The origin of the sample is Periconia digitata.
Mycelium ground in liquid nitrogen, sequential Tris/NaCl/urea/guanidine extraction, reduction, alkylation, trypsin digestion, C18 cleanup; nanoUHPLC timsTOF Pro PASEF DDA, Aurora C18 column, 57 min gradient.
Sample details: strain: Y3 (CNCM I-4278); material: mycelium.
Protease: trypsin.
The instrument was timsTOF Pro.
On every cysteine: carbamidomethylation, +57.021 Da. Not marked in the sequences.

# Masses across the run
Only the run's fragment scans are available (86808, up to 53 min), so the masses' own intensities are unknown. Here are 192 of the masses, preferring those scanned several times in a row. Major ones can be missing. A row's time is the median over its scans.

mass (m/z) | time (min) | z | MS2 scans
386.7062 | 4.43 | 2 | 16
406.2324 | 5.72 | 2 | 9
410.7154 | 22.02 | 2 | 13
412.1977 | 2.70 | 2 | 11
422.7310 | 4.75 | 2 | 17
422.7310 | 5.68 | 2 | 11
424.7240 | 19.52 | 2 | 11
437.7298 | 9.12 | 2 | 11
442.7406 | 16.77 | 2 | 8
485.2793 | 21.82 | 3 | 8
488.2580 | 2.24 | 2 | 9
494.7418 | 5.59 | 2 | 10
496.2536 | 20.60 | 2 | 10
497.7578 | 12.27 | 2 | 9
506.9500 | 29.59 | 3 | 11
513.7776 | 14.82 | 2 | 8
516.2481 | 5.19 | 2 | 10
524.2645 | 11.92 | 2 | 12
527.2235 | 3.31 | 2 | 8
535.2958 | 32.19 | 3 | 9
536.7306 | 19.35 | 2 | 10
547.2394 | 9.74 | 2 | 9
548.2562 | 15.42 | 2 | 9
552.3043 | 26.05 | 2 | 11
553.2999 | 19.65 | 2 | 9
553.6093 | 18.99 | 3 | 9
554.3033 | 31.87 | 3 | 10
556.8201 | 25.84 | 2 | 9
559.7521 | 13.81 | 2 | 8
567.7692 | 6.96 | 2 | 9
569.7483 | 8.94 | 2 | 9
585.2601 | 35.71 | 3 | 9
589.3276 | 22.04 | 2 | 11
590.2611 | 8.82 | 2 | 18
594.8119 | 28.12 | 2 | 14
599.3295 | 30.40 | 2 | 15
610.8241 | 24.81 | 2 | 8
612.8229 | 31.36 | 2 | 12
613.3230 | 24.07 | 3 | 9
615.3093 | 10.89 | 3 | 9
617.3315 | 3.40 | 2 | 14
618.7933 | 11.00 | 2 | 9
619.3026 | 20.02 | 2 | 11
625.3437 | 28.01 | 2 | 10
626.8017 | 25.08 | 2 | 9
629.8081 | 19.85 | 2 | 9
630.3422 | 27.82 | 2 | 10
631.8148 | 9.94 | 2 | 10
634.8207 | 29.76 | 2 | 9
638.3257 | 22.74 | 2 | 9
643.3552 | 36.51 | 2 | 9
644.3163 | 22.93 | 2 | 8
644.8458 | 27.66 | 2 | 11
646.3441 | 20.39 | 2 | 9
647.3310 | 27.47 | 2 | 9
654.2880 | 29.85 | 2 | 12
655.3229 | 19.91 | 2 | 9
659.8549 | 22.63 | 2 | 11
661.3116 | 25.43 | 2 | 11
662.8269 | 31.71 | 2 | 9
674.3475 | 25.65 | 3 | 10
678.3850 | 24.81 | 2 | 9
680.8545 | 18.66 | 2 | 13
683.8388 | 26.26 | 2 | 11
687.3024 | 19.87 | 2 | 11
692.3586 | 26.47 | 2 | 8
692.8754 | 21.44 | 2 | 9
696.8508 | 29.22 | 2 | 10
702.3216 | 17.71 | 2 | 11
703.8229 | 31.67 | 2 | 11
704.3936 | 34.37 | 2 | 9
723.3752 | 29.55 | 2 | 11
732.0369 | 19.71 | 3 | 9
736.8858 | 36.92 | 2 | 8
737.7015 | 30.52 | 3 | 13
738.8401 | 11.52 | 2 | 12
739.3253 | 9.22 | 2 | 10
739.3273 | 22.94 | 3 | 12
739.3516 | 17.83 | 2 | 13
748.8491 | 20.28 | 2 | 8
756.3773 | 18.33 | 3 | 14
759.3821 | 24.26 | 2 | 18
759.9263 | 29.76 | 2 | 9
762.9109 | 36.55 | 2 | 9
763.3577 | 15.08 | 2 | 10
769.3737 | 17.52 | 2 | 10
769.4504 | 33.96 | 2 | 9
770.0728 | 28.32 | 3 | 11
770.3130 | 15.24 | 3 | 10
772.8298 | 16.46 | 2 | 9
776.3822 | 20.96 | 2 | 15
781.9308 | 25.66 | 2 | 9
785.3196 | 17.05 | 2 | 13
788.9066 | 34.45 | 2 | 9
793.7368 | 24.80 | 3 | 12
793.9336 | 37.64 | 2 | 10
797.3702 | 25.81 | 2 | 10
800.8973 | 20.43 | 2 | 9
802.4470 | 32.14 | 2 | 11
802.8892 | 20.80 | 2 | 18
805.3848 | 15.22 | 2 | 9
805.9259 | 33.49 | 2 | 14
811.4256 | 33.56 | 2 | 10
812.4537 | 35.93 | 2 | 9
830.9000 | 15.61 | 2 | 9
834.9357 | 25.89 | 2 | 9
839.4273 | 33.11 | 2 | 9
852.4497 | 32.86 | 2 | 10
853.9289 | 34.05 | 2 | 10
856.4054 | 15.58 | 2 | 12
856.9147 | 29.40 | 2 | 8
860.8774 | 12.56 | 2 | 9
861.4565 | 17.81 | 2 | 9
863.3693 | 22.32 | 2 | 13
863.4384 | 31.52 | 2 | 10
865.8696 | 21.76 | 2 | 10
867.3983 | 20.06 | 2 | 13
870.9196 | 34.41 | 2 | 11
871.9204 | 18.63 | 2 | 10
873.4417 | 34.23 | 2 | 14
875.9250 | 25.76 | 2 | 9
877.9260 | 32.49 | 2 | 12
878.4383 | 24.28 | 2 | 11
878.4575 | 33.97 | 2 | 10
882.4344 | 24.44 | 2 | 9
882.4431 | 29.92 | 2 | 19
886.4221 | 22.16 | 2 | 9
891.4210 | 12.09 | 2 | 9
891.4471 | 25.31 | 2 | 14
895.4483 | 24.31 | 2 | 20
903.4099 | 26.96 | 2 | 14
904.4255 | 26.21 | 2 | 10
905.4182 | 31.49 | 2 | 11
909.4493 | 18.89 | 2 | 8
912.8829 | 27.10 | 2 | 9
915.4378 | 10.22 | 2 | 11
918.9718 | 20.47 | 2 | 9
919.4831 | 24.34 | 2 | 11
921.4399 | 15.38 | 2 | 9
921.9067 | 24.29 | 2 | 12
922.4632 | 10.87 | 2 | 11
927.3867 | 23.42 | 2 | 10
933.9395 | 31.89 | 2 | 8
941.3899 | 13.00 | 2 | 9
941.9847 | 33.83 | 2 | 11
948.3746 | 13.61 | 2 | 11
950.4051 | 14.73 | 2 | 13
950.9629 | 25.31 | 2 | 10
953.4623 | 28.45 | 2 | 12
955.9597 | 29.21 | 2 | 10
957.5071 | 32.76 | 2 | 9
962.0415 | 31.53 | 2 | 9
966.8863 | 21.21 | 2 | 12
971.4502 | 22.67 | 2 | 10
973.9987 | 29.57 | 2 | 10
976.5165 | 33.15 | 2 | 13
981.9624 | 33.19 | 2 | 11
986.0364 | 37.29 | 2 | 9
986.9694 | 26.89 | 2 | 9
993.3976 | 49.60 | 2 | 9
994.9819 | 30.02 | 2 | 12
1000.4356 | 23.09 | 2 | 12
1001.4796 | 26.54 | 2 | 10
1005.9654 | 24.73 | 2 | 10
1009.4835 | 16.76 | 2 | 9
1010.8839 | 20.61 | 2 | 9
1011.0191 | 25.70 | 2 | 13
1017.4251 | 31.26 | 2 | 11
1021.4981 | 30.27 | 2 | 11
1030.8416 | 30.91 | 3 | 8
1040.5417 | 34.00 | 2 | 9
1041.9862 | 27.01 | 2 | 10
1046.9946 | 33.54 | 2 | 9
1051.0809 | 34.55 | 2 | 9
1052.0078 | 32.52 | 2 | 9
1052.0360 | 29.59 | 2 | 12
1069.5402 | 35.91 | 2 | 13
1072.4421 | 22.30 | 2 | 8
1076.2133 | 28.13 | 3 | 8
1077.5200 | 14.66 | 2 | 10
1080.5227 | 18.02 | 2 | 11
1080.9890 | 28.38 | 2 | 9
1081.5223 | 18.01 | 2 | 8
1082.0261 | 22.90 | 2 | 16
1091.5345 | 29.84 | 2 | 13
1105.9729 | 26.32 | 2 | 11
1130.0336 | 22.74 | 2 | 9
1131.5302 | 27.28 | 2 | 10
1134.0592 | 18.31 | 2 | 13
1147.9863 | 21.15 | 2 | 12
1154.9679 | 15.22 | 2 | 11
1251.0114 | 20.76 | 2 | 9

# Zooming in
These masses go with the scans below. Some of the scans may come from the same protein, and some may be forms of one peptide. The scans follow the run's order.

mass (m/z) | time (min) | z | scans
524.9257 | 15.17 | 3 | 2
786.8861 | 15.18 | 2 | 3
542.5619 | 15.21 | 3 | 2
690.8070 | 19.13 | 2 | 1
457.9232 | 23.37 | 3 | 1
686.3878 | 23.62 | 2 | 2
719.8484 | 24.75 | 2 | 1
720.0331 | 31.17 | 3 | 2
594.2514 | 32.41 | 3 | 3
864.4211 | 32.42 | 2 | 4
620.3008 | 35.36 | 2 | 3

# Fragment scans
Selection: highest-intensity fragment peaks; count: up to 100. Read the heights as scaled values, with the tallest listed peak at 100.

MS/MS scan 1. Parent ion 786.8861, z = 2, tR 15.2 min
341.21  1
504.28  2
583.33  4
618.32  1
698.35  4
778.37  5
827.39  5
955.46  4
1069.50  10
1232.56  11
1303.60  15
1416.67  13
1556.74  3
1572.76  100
Top hit: GVIAYNQEDGTIHR
Match probability: 99%
Also possible: none close
Protein: Succinate dehydrogenase [ubiquinone] flavoprotein subunit, mitochondrial (PDIGIT_LOCUS4577, A0A9W4XH75)
Fragment matches: 583.33 -> y5, 698.35 -> y6 +D, 827.39 -> y7 +E, 955.46 -> y8 +Q, 1069.50 -> y9 +N, 1232.56 -> y10 +Y, 1303.60 -> y11 +A, 1416.67 -> y12 +I, 341.21 -> b4, 504.28 -> b5 +Y, 618.32 -> b6 +N, 778.37 -> p-NH3(2+), 1572.76 -> p

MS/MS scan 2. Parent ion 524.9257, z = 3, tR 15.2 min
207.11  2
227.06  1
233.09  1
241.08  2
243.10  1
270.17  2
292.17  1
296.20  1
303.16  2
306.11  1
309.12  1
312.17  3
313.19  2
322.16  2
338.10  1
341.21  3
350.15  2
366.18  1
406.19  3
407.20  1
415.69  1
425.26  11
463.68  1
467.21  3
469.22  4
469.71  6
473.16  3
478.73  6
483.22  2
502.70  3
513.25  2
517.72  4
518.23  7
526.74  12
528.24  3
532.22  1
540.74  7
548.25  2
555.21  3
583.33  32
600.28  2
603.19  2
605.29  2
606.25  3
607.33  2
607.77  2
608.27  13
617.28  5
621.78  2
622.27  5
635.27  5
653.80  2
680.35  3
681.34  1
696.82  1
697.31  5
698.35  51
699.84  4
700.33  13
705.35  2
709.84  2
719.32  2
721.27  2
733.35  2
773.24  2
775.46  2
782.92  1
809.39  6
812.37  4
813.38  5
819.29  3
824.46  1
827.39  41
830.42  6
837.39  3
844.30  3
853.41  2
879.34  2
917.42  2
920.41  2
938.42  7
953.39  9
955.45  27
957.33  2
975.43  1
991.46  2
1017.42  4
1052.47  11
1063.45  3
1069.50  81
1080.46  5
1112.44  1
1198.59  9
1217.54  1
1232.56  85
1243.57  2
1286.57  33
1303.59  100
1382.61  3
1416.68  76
The same neutral mass as scan 1, at another charge and at about the same time. Recurring here: that scan's y5, y6, y7, y8, y9, y10, y11 and y12.
Top hit: GVIAYNQEDGTIHR
Match probability: 99%
Also possible: none close
Protein: Succinate dehydrogenase [ubiquinone] flavoprotein subunit, mitochondrial (PDIGIT_LOCUS4577, A0A9W4XH75)
Fragment matches: 312.17 -> y2 +HR, 425.26 -> y3 +I, 583.33 -> y5 +GT, 292.17 -> y5(2+), 698.35 -> y6 +D, 827.39 -> y7 +E, 955.45 -> y8 +Q, 1069.50 -> y9 +N, 1232.56 -> y10 +Y, 1303.59 -> y11 +A, 1416.68 -> y12 +I, 270.17 -> b3 +GVI, 699.84 -> b13(2+), 680.35 -> y6-H2O, 809.39 -> y7-H2O, 938.42 -> y8-NH3, 469.22 -> y8-H2O(2+), 469.71 -> y8-NH3(2+), 1052.47 -> y9-NH3, 526.74 -> y9-NH3(2+), 607.77 -> y10-H2O(2+), 608.27 -> y10-NH3(2+), 1286.57 -> y11-NH3, 700.33 -> y12-NH3(2+), 1243.57 -> b12-H2O

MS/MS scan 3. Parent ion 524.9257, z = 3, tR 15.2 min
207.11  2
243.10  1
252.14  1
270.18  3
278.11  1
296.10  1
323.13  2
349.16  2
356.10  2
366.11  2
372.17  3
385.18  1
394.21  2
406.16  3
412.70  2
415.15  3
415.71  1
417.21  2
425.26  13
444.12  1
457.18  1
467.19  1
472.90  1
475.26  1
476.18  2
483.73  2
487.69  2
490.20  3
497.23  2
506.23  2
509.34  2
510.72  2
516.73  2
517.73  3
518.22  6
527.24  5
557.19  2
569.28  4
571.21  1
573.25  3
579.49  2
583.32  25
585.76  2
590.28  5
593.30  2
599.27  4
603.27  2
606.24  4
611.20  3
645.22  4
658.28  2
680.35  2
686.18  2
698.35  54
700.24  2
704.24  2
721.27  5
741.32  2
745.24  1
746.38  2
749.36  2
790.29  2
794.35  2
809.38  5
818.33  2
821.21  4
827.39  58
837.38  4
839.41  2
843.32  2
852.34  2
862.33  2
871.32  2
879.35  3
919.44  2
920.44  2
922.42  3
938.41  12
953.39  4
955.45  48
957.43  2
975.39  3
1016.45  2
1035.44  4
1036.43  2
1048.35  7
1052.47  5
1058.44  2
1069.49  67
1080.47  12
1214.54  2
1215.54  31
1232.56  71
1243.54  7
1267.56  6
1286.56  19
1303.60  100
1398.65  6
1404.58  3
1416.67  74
The same precursor as scan 2 and at about the same time. Shared peaks include that scan's y5, y6, y7, y8, y9, y10, y11 and y12.
Top hit: GVIAYNQEDGTIHR
Match probability: 99%
Also possible: none close
Protein: Succinate dehydrogenase [ubiquinone] flavoprotein subunit, mitochondrial (PDIGIT_LOCUS4577, A0A9W4XH75)
Fragment matches: 425.26 -> y3 +IHR, 583.32 -> y5 +GT, 698.35 -> y6 +D, 827.39 -> y7 +E, 955.45 -> y8 +Q, 1069.49 -> y9 +N, 1232.56 -> y10 +Y, 1303.60 -> y11 +A, 1416.67 -> y12 +I, 472.90 -> y12(3+), 270.18 -> b3 +GVI, 746.38 -> b7, 1398.65 -> b13, 680.35 -> y6-H2O, 809.38 -> y7-H2O, 938.41 -> y8-NH3, 1052.47 -> y9-NH3, 1214.54 -> y10-H2O, 1215.54 -> y10-NH3, 1286.56 -> y11-NH3, 749.36 -> y13-H2O(2+), 243.10 -> internal NQ

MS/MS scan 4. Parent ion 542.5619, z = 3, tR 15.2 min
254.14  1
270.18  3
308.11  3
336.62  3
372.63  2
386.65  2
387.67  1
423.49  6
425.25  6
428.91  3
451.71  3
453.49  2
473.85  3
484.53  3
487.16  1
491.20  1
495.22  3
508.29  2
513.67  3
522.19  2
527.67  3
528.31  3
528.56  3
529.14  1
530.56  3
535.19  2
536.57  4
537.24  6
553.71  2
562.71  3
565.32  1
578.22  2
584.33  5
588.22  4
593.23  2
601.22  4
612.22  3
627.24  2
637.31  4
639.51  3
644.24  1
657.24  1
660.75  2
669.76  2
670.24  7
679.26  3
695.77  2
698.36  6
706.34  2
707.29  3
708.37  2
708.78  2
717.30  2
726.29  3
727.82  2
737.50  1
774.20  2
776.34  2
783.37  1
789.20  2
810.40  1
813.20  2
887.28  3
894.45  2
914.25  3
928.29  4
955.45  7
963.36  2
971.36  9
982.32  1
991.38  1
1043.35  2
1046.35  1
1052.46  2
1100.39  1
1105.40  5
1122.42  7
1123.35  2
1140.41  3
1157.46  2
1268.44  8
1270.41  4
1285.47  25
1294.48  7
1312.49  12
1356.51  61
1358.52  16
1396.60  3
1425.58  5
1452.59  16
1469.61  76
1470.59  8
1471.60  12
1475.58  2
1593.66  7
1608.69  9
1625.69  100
Against scan 1, this peptide measures about 52.91 Da heavier. The peaks in common include scan 1's y6. Moved by the same mass: scan 1's y9 to 1122.42, y10 to 1285.47, y11 to 1356.51.
Top hit: GVIAYNQEDGTIHR with an iron(III) ion in place of three protons (+52.911 Da) (unlocalised)
Match probability: 90%
Also possible: none close
Protein: Succinate dehydrogenase [ubiquinone] flavoprotein subunit, mitochondrial (PDIGIT_LOCUS4577, A0A9W4XH75)
Fragment matches: 698.36 -> y6, 1122.42 -> y9 +NQE[Cation:Fe], 1285.47 -> y10 +Y, 1356.51 -> y11 +A, 1469.61 -> y12 +I, 270.18 -> b3 +GVI, 1043.35 -> b9, 1100.39 -> b10 +G, 726.29 -> b13(2+) +TIH, 508.29 -> y4-H2O, 565.32 -> y5-H2O, 1105.40 -> y9-NH3, 1268.44 -> y10-NH3, 669.76 -> y11-H2O(2+), 670.24 -> y11-NH3(2+), 1452.59 -> y12-NH3, 536.57 -> p-H2O(3+), 1625.69 -> p

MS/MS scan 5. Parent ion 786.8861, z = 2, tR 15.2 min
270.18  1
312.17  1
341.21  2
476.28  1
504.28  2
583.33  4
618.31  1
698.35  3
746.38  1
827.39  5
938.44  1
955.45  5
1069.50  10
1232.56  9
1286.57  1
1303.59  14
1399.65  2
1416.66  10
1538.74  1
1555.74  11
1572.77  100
The same precursor as scan 1 and at about the same time. Recurring here: scan 1's b5, y5, y6, y7, y8, y9, y10 and y11.
Top hit: GVIAYNQEDGTIHR
Match probability: 99%
Also possible: none close
Protein: Succinate dehydrogenase [ubiquinone] flavoprotein subunit, mitochondrial (PDIGIT_LOCUS4577, A0A9W4XH75)
Fragment matches: 583.33 -> y5, 698.35 -> y6 +D, 827.39 -> y7 +E, 955.45 -> y8 +Q, 1069.50 -> y9 +N, 1232.56 -> y10 +Y, 1303.59 -> y11 +A, 270.18 -> b3 +GVI, 341.21 -> b4 +A, 504.28 -> b5 +Y, 746.38 -> b7 +NQ, 1286.57 -> y11-NH3, 1399.65 -> y12-NH3, 476.28 -> a5, 1572.77 -> p

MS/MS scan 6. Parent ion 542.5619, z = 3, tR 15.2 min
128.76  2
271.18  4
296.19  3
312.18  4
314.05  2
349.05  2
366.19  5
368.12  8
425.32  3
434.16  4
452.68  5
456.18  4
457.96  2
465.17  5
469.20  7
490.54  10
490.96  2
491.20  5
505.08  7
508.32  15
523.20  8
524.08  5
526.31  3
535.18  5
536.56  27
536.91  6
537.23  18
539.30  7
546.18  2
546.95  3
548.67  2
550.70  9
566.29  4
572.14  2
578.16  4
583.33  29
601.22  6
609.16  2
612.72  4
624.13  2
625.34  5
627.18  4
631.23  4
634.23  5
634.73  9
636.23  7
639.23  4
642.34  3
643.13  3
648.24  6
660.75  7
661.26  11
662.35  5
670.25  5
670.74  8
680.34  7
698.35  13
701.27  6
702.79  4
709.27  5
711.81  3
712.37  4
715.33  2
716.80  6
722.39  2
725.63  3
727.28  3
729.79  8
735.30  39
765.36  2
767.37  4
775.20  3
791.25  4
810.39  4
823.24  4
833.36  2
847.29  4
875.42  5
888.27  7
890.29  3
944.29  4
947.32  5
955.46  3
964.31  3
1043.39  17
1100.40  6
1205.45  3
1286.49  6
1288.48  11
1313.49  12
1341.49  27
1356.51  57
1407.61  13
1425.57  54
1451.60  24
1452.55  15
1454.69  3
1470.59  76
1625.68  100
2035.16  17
The same precursor as scan 4 and at about the same time. Shared peaks include scan 4's b10, y6 and y11.
Top hit: GVIAYNQEDGTIHR with an iron(III) ion in place of three protons (+52.911 Da); the site is not settled
Match probability: 90%
Also possible: none close
Protein: Succinate dehydrogenase [ubiquinone] flavoprotein subunit, mitochondrial (PDIGIT_LOCUS4577, A0A9W4XH75)
Fragment matches: 312.18 -> y2 +HR, 526.31 -> y4 +TI, 583.33 -> y5 +G, 698.35 -> y6 +D, 1356.51 -> y11, 735.30 -> y12(2+) +I, 1100.40 -> b10, 1451.60 -> b13 +TIH, 680.34 -> y6-H2O, 634.23 -> y10-H2O(2+), 634.73 -> y10-NH3(2+), 670.25 -> y11-NH3(2+), 1452.55 -> y12-NH3, 536.56 -> p-H2O(3+), 1625.68 -> p

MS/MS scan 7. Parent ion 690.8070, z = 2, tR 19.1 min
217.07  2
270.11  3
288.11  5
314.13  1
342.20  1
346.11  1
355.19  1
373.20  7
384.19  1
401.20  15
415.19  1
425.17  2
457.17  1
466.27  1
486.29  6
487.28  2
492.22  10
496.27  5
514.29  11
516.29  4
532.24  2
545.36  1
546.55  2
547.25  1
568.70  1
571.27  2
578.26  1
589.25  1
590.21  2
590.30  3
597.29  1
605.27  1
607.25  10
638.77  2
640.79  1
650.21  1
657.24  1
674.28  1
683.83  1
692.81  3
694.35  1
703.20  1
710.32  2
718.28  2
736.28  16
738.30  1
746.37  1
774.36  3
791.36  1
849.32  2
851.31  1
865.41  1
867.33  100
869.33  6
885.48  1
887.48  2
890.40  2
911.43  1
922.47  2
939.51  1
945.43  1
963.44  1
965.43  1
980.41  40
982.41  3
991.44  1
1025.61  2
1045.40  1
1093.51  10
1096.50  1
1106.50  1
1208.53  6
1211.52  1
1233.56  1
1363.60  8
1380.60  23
Top hit: ATDLIMEDGQCK
Match probability: 99%
Also possible: none close
Protein: Succinate dehydrogenase [ubiquinone] flavoprotein subunit, mitochondrial (PDIGIT_LOCUS4577, A0A9W4XH75)
Fragment matches: 492.22 -> y4, 607.25 -> y5 +D, 736.28 -> y6 +E, 867.33 -> y7 +M, 980.41 -> y8 +I, 1093.51 -> y9 +L, 547.25 -> y9(2+), 1208.53 -> y10 +D, 288.11 -> b3 +ATD, 401.20 -> b4 +L, 514.29 -> b5 +I, 774.36 -> b7 +ME, 589.25 -> y5-H2O, 590.21 -> y5-NH3, 718.28 -> y6-H2O, 849.32 -> y7-H2O, 425.17 -> y7-H2O(2+), 270.11 -> b3-H2O, 496.27 -> b5-H2O, 373.20 -> a4, 486.29 -> a5, 746.37 -> a7, 342.20 -> internal DLI

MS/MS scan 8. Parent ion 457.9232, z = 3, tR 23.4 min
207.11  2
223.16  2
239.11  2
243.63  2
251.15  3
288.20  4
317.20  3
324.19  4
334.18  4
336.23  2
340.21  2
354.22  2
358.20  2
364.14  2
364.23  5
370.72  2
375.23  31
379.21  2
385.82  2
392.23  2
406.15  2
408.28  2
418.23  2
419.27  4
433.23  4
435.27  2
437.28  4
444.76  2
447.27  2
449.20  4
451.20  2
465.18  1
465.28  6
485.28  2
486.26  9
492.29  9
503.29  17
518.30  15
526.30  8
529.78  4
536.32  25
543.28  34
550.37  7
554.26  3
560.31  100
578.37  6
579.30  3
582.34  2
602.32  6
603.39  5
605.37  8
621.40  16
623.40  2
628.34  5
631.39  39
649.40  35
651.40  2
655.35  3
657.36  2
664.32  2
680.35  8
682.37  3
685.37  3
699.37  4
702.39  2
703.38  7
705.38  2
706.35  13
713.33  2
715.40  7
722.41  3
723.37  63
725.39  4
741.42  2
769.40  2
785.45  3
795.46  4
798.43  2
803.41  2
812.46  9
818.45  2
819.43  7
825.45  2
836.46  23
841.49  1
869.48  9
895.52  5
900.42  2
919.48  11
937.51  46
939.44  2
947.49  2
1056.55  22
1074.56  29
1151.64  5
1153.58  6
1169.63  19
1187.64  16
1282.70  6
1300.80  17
Top hit: ALLHTLYGQSLR
Match probability: 99%
Also possible: none close
Protein: Succinate dehydrogenase [ubiquinone] flavoprotein subunit, mitochondrial (PDIGIT_LOCUS4577, A0A9W4XH75)
Fragment matches: 288.20 -> y2 +LR, 375.23 -> y3 +S, 503.29 -> y4 +Q, 560.31 -> y5 +G, 723.37 -> y6 +Y, 836.46 -> y7 +L, 937.51 -> y8 +T, 1074.56 -> y9 +H, 1187.64 -> y10 +L, 435.27 -> b4, 536.32 -> b5 +T, 649.40 -> b6 +L, 812.46 -> b7 +Y, 869.48 -> b8 +G, 358.20 -> y3-NH3, 485.28 -> y4-H2O, 486.26 -> y4-NH3, 543.28 -> y5-NH3, 706.35 -> y6-NH3, 818.45 -> y7-H2O, 819.43 -> y7-NH3, 919.48 -> y8-H2O, 1056.55 -> y9-H2O, 1169.63 -> y10-H2O, 518.30 -> b5-H2O, 631.39 -> b6-H2O, 621.40 -> a6, 239.11 -> internal HT, 251.15 -> internal LH, 465.28 -> internal LLHT

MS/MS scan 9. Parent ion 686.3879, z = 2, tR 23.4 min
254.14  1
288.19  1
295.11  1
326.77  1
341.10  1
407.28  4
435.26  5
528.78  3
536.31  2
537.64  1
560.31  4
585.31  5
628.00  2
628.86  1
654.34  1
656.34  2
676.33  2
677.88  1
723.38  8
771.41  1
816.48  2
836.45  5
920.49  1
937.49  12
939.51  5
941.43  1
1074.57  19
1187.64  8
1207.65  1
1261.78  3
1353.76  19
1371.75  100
The same neutral mass as scan 8, in a different charge state and at about the same time. Recurring here: that scan's b5, y5, y6, y7, y9 and y10.
Top hit: ALLHTLYGQSLR
Match probability: 90%
Also possible: none close
Protein: Succinate dehydrogenase [ubiquinone] flavoprotein subunit, mitochondrial (PDIGIT_LOCUS4577, A0A9W4XH75)
Fragment matches: 560.31 -> y5, 723.38 -> y6 +Y, 836.45 -> y7 +L, 1074.57 -> y9 +HT, 1187.64 -> y10 +L, 536.31 -> b5, 528.78 -> y9-H2O(2+), 585.31 -> y10-H2O(2+), 1371.75 -> p

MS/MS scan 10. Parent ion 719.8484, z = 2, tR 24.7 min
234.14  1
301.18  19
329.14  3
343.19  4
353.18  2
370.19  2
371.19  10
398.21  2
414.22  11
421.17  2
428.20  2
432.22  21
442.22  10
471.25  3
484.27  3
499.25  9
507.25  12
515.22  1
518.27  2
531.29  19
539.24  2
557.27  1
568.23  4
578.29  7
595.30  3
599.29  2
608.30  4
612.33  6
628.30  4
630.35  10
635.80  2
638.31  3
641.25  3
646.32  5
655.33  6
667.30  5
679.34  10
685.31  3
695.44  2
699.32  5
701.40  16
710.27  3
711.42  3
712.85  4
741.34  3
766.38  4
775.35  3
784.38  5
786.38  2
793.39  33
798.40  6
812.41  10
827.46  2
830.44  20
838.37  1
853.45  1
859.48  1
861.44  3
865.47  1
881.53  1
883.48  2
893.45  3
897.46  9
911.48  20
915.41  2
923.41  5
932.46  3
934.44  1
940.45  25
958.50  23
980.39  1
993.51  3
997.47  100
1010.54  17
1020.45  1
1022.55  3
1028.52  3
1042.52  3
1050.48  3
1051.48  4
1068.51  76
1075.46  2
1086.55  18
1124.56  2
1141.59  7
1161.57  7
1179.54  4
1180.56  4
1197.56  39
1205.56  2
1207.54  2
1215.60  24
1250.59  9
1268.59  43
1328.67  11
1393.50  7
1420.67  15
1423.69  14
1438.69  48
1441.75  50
Top hit: GLAEAGFNTACISK
Match probability: 99%
Also possible: none close
Protein: Succinate dehydrogenase [ubiquinone] flavoprotein subunit, mitochondrial (PDIGIT_LOCUS4577, A0A9W4XH75)
Fragment matches: 507.25 -> y4, 578.29 -> y5 +A, 679.34 -> y6 +T, 793.39 -> y7 +N, 940.45 -> y8 +F, 997.47 -> y9 +G, 1068.51 -> y10 +A, 1197.56 -> y11 +E, 599.29 -> y11(2+), 1268.59 -> y12 +A, 371.19 -> b4, 442.22 -> b5 +A, 499.25 -> b6 +G, 646.32 -> b7 +F, 932.46 -> b10 +NTA, 1205.56 -> b12 +CI, 1051.48 -> y10-NH3, 1179.54 -> y11-H2O, 1250.59 -> y12-H2O, 353.18 -> b4-H2O, 628.30 -> b7-H2O, 915.41 -> b10-NH3, 1075.46 -> b11-NH3, 471.25 -> a6, 1438.69 -> p, 329.14 -> internal AEAG

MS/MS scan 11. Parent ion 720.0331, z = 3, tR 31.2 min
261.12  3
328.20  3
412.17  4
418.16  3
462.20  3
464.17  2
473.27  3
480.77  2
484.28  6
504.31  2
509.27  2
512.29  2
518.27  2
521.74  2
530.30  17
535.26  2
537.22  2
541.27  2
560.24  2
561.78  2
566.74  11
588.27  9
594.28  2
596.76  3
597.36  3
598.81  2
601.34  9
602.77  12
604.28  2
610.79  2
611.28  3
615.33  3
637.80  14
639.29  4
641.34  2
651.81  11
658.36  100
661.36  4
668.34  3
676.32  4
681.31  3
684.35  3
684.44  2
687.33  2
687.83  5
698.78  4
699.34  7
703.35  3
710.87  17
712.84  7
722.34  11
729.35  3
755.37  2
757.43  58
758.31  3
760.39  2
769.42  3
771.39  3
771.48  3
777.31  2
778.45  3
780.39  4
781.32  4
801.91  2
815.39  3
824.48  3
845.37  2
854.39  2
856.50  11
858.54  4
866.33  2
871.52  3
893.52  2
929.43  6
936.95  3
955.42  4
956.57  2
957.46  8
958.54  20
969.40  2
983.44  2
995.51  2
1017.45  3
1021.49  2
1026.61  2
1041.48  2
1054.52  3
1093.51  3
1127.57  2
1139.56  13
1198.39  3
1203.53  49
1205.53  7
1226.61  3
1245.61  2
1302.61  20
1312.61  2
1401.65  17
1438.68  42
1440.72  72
Top hit: YPVIDHEYDAVVVGAGGAGLR
Match probability: 99%
Also possible: none close
Protein: Succinate dehydrogenase [ubiquinone] flavoprotein subunit, mitochondrial (PDIGIT_LOCUS4577, A0A9W4XH75)
Fragment matches: 530.30 -> y6, 601.34 -> y7 +A, 658.36 -> y8 +G, 757.43 -> y9 +V, 856.50 -> y10 +V, 1026.61 -> y12 +AV, 261.12 -> b2 +YP, 473.27 -> b4 +VI, 854.39 -> b7 +DHE, 1017.45 -> b8 +Y, 566.74 -> b9(2+) +D, 1203.53 -> b10 +A, 1302.61 -> b11 +V, 651.81 -> b11(2+), 1401.65 -> b12 +V, 328.20 -> y3-NH3, 641.34 -> y8-NH3

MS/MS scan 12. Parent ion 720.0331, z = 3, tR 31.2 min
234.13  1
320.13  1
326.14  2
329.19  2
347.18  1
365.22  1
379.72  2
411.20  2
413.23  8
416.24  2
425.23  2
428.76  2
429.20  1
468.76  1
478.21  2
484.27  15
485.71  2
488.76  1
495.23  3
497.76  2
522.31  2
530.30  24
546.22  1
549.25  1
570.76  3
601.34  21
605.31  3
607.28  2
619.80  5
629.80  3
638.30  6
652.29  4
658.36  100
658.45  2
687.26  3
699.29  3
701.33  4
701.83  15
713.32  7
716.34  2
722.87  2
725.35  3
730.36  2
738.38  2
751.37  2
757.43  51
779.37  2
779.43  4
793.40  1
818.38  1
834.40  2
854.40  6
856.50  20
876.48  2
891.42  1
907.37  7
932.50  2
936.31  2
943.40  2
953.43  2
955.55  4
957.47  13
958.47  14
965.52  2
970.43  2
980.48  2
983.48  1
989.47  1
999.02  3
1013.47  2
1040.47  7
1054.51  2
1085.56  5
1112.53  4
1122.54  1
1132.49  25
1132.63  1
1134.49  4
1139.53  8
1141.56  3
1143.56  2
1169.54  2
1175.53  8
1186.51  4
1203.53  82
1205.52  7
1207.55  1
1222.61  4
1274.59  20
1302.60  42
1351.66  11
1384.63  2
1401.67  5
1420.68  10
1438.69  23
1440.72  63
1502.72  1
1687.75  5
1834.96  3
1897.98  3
Same precursor as scan 11 and at about the same time. Recurring here: scan 11's b10, b11, b12, y6, y7, y8, y9 and y10.
Top hit: YPVIDHEYDAVVVGAGGAGLR
Match probability: 99%
Also possible: none close
Protein: Succinate dehydrogenase [ubiquinone] flavoprotein subunit, mitochondrial (PDIGIT_LOCUS4577, A0A9W4XH75)
Fragment matches: 530.30 -> y6, 601.34 -> y7 +A, 658.36 -> y8 +G, 757.43 -> y9 +V, 856.50 -> y10 +V, 428.76 -> y10(2+), 955.55 -> y11 +V, 1897.98 -> y19, 725.35 -> b6, 854.40 -> b7 +E, 1132.49 -> b9 +YD, 1203.53 -> b10 +A, 1302.60 -> b11 +V, 1401.67 -> b12 +V, 701.33 -> b12(2+), 834.40 -> b16-H2O(2+), 983.48 -> b20-H2O(2+), 1175.53 -> a10, 1274.59 -> a11

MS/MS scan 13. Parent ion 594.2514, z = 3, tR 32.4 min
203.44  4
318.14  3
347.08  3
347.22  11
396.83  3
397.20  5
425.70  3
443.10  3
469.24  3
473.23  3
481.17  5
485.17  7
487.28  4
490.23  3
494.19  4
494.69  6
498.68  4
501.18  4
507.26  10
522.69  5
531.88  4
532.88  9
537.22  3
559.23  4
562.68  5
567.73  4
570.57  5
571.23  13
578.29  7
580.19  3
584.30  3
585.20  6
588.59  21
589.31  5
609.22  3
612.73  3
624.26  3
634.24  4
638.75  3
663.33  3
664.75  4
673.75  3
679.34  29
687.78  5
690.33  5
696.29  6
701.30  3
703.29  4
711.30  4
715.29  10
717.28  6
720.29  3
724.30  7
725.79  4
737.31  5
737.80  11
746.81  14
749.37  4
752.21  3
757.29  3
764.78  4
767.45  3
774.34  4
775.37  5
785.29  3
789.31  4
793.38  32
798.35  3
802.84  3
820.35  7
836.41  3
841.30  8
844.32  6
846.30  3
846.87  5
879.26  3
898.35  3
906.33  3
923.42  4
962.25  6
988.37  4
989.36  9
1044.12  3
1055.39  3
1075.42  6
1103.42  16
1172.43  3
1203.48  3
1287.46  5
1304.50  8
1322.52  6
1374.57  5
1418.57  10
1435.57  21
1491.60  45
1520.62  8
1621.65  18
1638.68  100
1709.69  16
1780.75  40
Against scan 10, the neutral mass is about 342.05 Da heavier. Recurring here: that scan's y4, y5, y6 and y7. Shifted by that mass: scan 10's b6 to 841.30 (b9 here), b7 to 988.37 (b10 here).
Top hit: AAFGLAEAGFNTACISK + an iron(III) ion in place of three protons (+52.911 Da) (site open)
Match probability: 90%
Also possible: none close
Protein: Succinate dehydrogenase [ubiquinone] flavoprotein subunit, mitochondrial (PDIGIT_LOCUS4577, A0A9W4XH75)
Fragment matches: 347.22 -> y3 +ISK, 507.26 -> y4 +C, 578.29 -> y5 +A, 679.34 -> y6 +T, 793.38 -> y7 +N, 397.20 -> y7(2+), 1491.60 -> y14, 1638.68 -> y15 +F, 1709.69 -> y16 +A, 570.57 -> y16(3+), 841.30 -> b9, 988.37 -> b10 +F, 1203.48 -> b12 +NT, 490.23 -> y4-NH3, 775.37 -> y7-H2O, 923.42 -> y8-NH3, 1304.50 -> y12-NH3, 737.31 -> y14-H2O(2+), 737.80 -> y14-NH3(2+), 1621.65 -> y15-NH3, 588.59 -> p-NH3(3+), 1780.75 -> p

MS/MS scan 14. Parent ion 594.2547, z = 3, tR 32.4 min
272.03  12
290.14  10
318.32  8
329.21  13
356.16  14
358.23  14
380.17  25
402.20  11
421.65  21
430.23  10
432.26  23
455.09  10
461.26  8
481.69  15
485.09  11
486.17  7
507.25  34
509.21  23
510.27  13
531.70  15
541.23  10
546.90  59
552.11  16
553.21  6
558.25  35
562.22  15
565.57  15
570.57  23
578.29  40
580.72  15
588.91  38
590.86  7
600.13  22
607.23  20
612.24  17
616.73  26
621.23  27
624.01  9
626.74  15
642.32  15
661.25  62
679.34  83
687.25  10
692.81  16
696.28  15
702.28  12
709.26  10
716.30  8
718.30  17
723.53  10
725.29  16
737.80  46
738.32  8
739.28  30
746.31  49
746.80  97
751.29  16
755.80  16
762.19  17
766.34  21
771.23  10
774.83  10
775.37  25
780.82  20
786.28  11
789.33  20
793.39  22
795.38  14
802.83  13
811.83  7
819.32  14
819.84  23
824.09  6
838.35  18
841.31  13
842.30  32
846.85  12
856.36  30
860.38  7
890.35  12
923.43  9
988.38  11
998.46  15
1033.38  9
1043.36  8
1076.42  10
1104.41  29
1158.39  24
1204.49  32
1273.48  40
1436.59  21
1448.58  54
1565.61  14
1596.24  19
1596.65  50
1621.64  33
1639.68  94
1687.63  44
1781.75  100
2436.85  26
Top hit: AAFGLAEAGFNTACISK and an iron(III) ion in place of three protons (+52.911 Da), position not fixed by the fragments
Match probability: 40%
Also possible: none close
Protein: Succinate dehydrogenase [ubiquinone] flavoprotein subunit, mitochondrial (PDIGIT_LOCUS4577, A0A9W4XH75), if the peptide is right
Fragment matches: 578.29 -> y5, 679.34 -> y6 +T, 793.39 -> y7 +N, 661.25 -> y12(2+), 746.31 -> y14(2+) +GL, 819.84 -> y15(2+) +F, 841.31 -> b9, 988.38 -> b10 +F, 329.21 -> y3-H2O, 775.37 -> y7-H2O, 923.43 -> y8-NH3, 616.73 -> y11-H2O(2+), 737.80 -> y14-NH3(2+), 1621.64 -> y15-NH3, 846.85 -> y16-NH3(2+)

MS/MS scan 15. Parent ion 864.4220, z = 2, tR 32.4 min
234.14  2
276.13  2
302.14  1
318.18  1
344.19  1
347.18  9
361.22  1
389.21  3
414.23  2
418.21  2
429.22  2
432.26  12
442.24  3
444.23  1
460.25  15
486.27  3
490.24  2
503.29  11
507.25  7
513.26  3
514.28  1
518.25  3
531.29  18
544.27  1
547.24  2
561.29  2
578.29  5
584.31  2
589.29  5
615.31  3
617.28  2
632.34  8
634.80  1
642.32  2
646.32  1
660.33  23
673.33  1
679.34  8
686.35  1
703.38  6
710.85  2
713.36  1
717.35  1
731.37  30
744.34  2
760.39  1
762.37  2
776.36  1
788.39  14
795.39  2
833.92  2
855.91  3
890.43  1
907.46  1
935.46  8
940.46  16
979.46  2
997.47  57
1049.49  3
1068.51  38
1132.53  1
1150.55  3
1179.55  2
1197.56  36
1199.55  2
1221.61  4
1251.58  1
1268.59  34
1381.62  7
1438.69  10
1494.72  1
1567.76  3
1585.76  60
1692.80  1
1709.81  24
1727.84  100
Against scan 13, the neutral mass is about 52.90 Da lighter. Recurring here: that scan's y4, y5 and y6. Moved by the same mass: scan 13's b9 to 788.39, b10 to 935.46, y14 to 1438.69, y15 to 1585.76.
Top hit: AAFGLAEAGFNTACISK
Match probability: 99%
Also possible: none close
Protein: Succinate dehydrogenase [ubiquinone] flavoprotein subunit, mitochondrial (PDIGIT_LOCUS4577, A0A9W4XH75)
Fragment matches: 507.25 -> y4, 578.29 -> y5 +A, 679.34 -> y6 +T, 940.46 -> y8 +FN, 997.47 -> y9 +G, 1068.51 -> y10 +A, 1197.56 -> y11 +E, 1268.59 -> y12 +A, 634.80 -> y12(2+), 1438.69 -> y14 +GL, 1585.76 -> y15 +F, 347.18 -> b4, 460.25 -> b5 +L, 531.29 -> b6 +A, 660.33 -> b7 +E, 731.37 -> b8 +A, 788.39 -> b9 +G, 935.46 -> b10 +F, 1049.49 -> b11 +N, 1150.55 -> b12 +T, 1221.61 -> b13 +A, 1381.62 -> b14 +C, 1494.72 -> b15 +I, 490.24 -> y4-NH3, 776.36 -> y7-NH3, 979.46 -> y9-H2O, 1179.55 -> y11-H2O, 1251.58 -> y12-NH3, 710.85 -> y14-H2O(2+), 1567.76 -> y15-H2O, 442.24 -> b5-H2O, 642.32 -> b7-H2O, 713.36 -> b8-H2O, 1132.53 -> b12-H2O, 632.34 -> a7, 703.38 -> a8, 760.39 -> a9, 855.91 -> p-NH3(2+), 1727.84 -> p, 276.13 -> internal AFG, 318.18 -> internal FGL

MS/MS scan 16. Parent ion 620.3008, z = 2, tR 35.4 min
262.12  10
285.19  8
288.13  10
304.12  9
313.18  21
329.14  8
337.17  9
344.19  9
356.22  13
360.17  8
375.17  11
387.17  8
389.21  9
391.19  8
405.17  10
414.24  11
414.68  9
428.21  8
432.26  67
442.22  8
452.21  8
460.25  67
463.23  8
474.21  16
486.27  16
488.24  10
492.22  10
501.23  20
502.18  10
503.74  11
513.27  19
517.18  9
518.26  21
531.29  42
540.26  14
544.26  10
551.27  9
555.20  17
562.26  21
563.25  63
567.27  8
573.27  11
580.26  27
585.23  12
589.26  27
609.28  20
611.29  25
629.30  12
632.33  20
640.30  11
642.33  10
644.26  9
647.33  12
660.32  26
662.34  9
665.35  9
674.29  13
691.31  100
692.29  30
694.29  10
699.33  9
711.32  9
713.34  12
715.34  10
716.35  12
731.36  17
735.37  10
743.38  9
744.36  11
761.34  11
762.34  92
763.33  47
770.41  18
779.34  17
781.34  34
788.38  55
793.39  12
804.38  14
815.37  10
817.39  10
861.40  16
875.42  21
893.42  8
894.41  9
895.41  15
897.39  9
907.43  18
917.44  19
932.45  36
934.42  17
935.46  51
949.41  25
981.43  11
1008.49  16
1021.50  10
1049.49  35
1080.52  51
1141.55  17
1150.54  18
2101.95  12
Compared with scan 15, the neutral mass is about 488.24 Da lighter. The peaks in common include that scan's b5, b6, b7, b8, b9, b10, b11 and b12. Shifted by that mass: scan 15's y8 to 452.21 (y4 here), y10 to 580.26 (y6 here).
Top hit: AAFGLAEAGFNTA
Match probability: 99%
Also possible: none close
Protein: Succinate dehydrogenase [ubiquinone] flavoprotein subunit, mitochondrial (PDIGIT_LOCUS4577, A0A9W4XH75)
Fragment matches: 452.21 -> y4, 580.26 -> y6 +AG, 893.42 -> y9 +LAE, 460.25 -> b5, 531.29 -> b6 +A, 660.32 -> b7 +E, 731.36 -> b8 +A, 788.38 -> b9 +G, 935.46 -> b10 +F, 1049.49 -> b11 +N, 1150.54 -> b12 +T, 562.26 -> y6-H2O, 563.25 -> y6-NH3, 691.31 -> y7-H2O, 692.29 -> y7-NH3, 762.34 -> y8-H2O, 763.33 -> y8-NH3, 875.42 -> y9-H2O, 932.45 -> y10-H2O, 513.27 -> b6-H2O, 917.44 -> b10-H2O, 432.26 -> a5, 632.33 -> a7, 1021.50 -> a11, 611.29 -> p-H2O(2+), 329.14 -> internal AEAG, 389.21 -> internal AFGL, 405.17 -> internal EAGF

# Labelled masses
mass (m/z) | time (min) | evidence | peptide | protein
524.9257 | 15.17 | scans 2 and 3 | GVIAYNQEDGTIHR | Succinate dehydrogenase [ubiquinone] flavoprotein subunit, mitochondrial (A0A9W4XH75)
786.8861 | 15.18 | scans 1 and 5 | GVIAYNQEDGTIHR | Succinate dehydrogenase [ubiquinone] flavoprotein subunit, mitochondrial (A0A9W4XH75)
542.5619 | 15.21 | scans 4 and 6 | GVIAYNQEDGTIHR with an iron(III) ion in place of three protons (+52.911 Da) (unlocalised) | Succinate dehydrogenase [ubiquinone] flavoprotein subunit, mitochondrial (A0A9W4XH75)
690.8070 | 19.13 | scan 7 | ATDLIMEDGQCK | Succinate dehydrogenase [ubiquinone] flavoprotein subunit, mitochondrial (A0A9W4XH75)
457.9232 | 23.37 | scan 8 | ALLHTLYGQSLR | Succinate dehydrogenase [ubiquinone] flavoprotein subunit, mitochondrial (A0A9W4XH75)
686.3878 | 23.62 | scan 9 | ALLHTLYGQSLR | Succinate dehydrogenase [ubiquinone] flavoprotein subunit, mitochondrial (A0A9W4XH75)
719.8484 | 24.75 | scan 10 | GLAEAGFNTACISK | Succinate dehydrogenase [ubiquinone] flavoprotein subunit, mitochondrial (A0A9W4XH75)
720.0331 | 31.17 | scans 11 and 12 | YPVIDHEYDAVVVGAGGAGLR | Succinate dehydrogenase [ubiquinone] flavoprotein subunit, mitochondrial (A0A9W4XH75)
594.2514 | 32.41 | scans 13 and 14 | AAFGLAEAGFNTACISK with an iron(III) ion in place of three protons (+52.911 Da) (unlocalised) | Succinate dehydrogenase [ubiquinone] flavoprotein subunit, mitochondrial (A0A9W4XH75)
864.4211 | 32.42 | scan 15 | AAFGLAEAGFNTACISK | Succinate dehydrogenase [ubiquinone] flavoprotein subunit, mitochondrial (A0A9W4XH75)
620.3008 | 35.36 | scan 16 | AAFGLAEAGFNTA | Succinate dehydrogenase [ubiquinone] flavoprotein subunit, mitochondrial (A0A9W4XH75)

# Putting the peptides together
- Scans 1, 2, 3, 4, 5, 6, 7, 8, 9, 10, 11, 12, 13, 15 and 16: 7 peptides of Succinate dehydrogenase [ubiquinone] flavoprotein subunit, mitochondrial (PDIGIT_LOCUS4577, A0A9W4XH75). These scans cover residues 123-160, 267-278 and 289-314 of its 716 residues. Scan 14 may belong here too.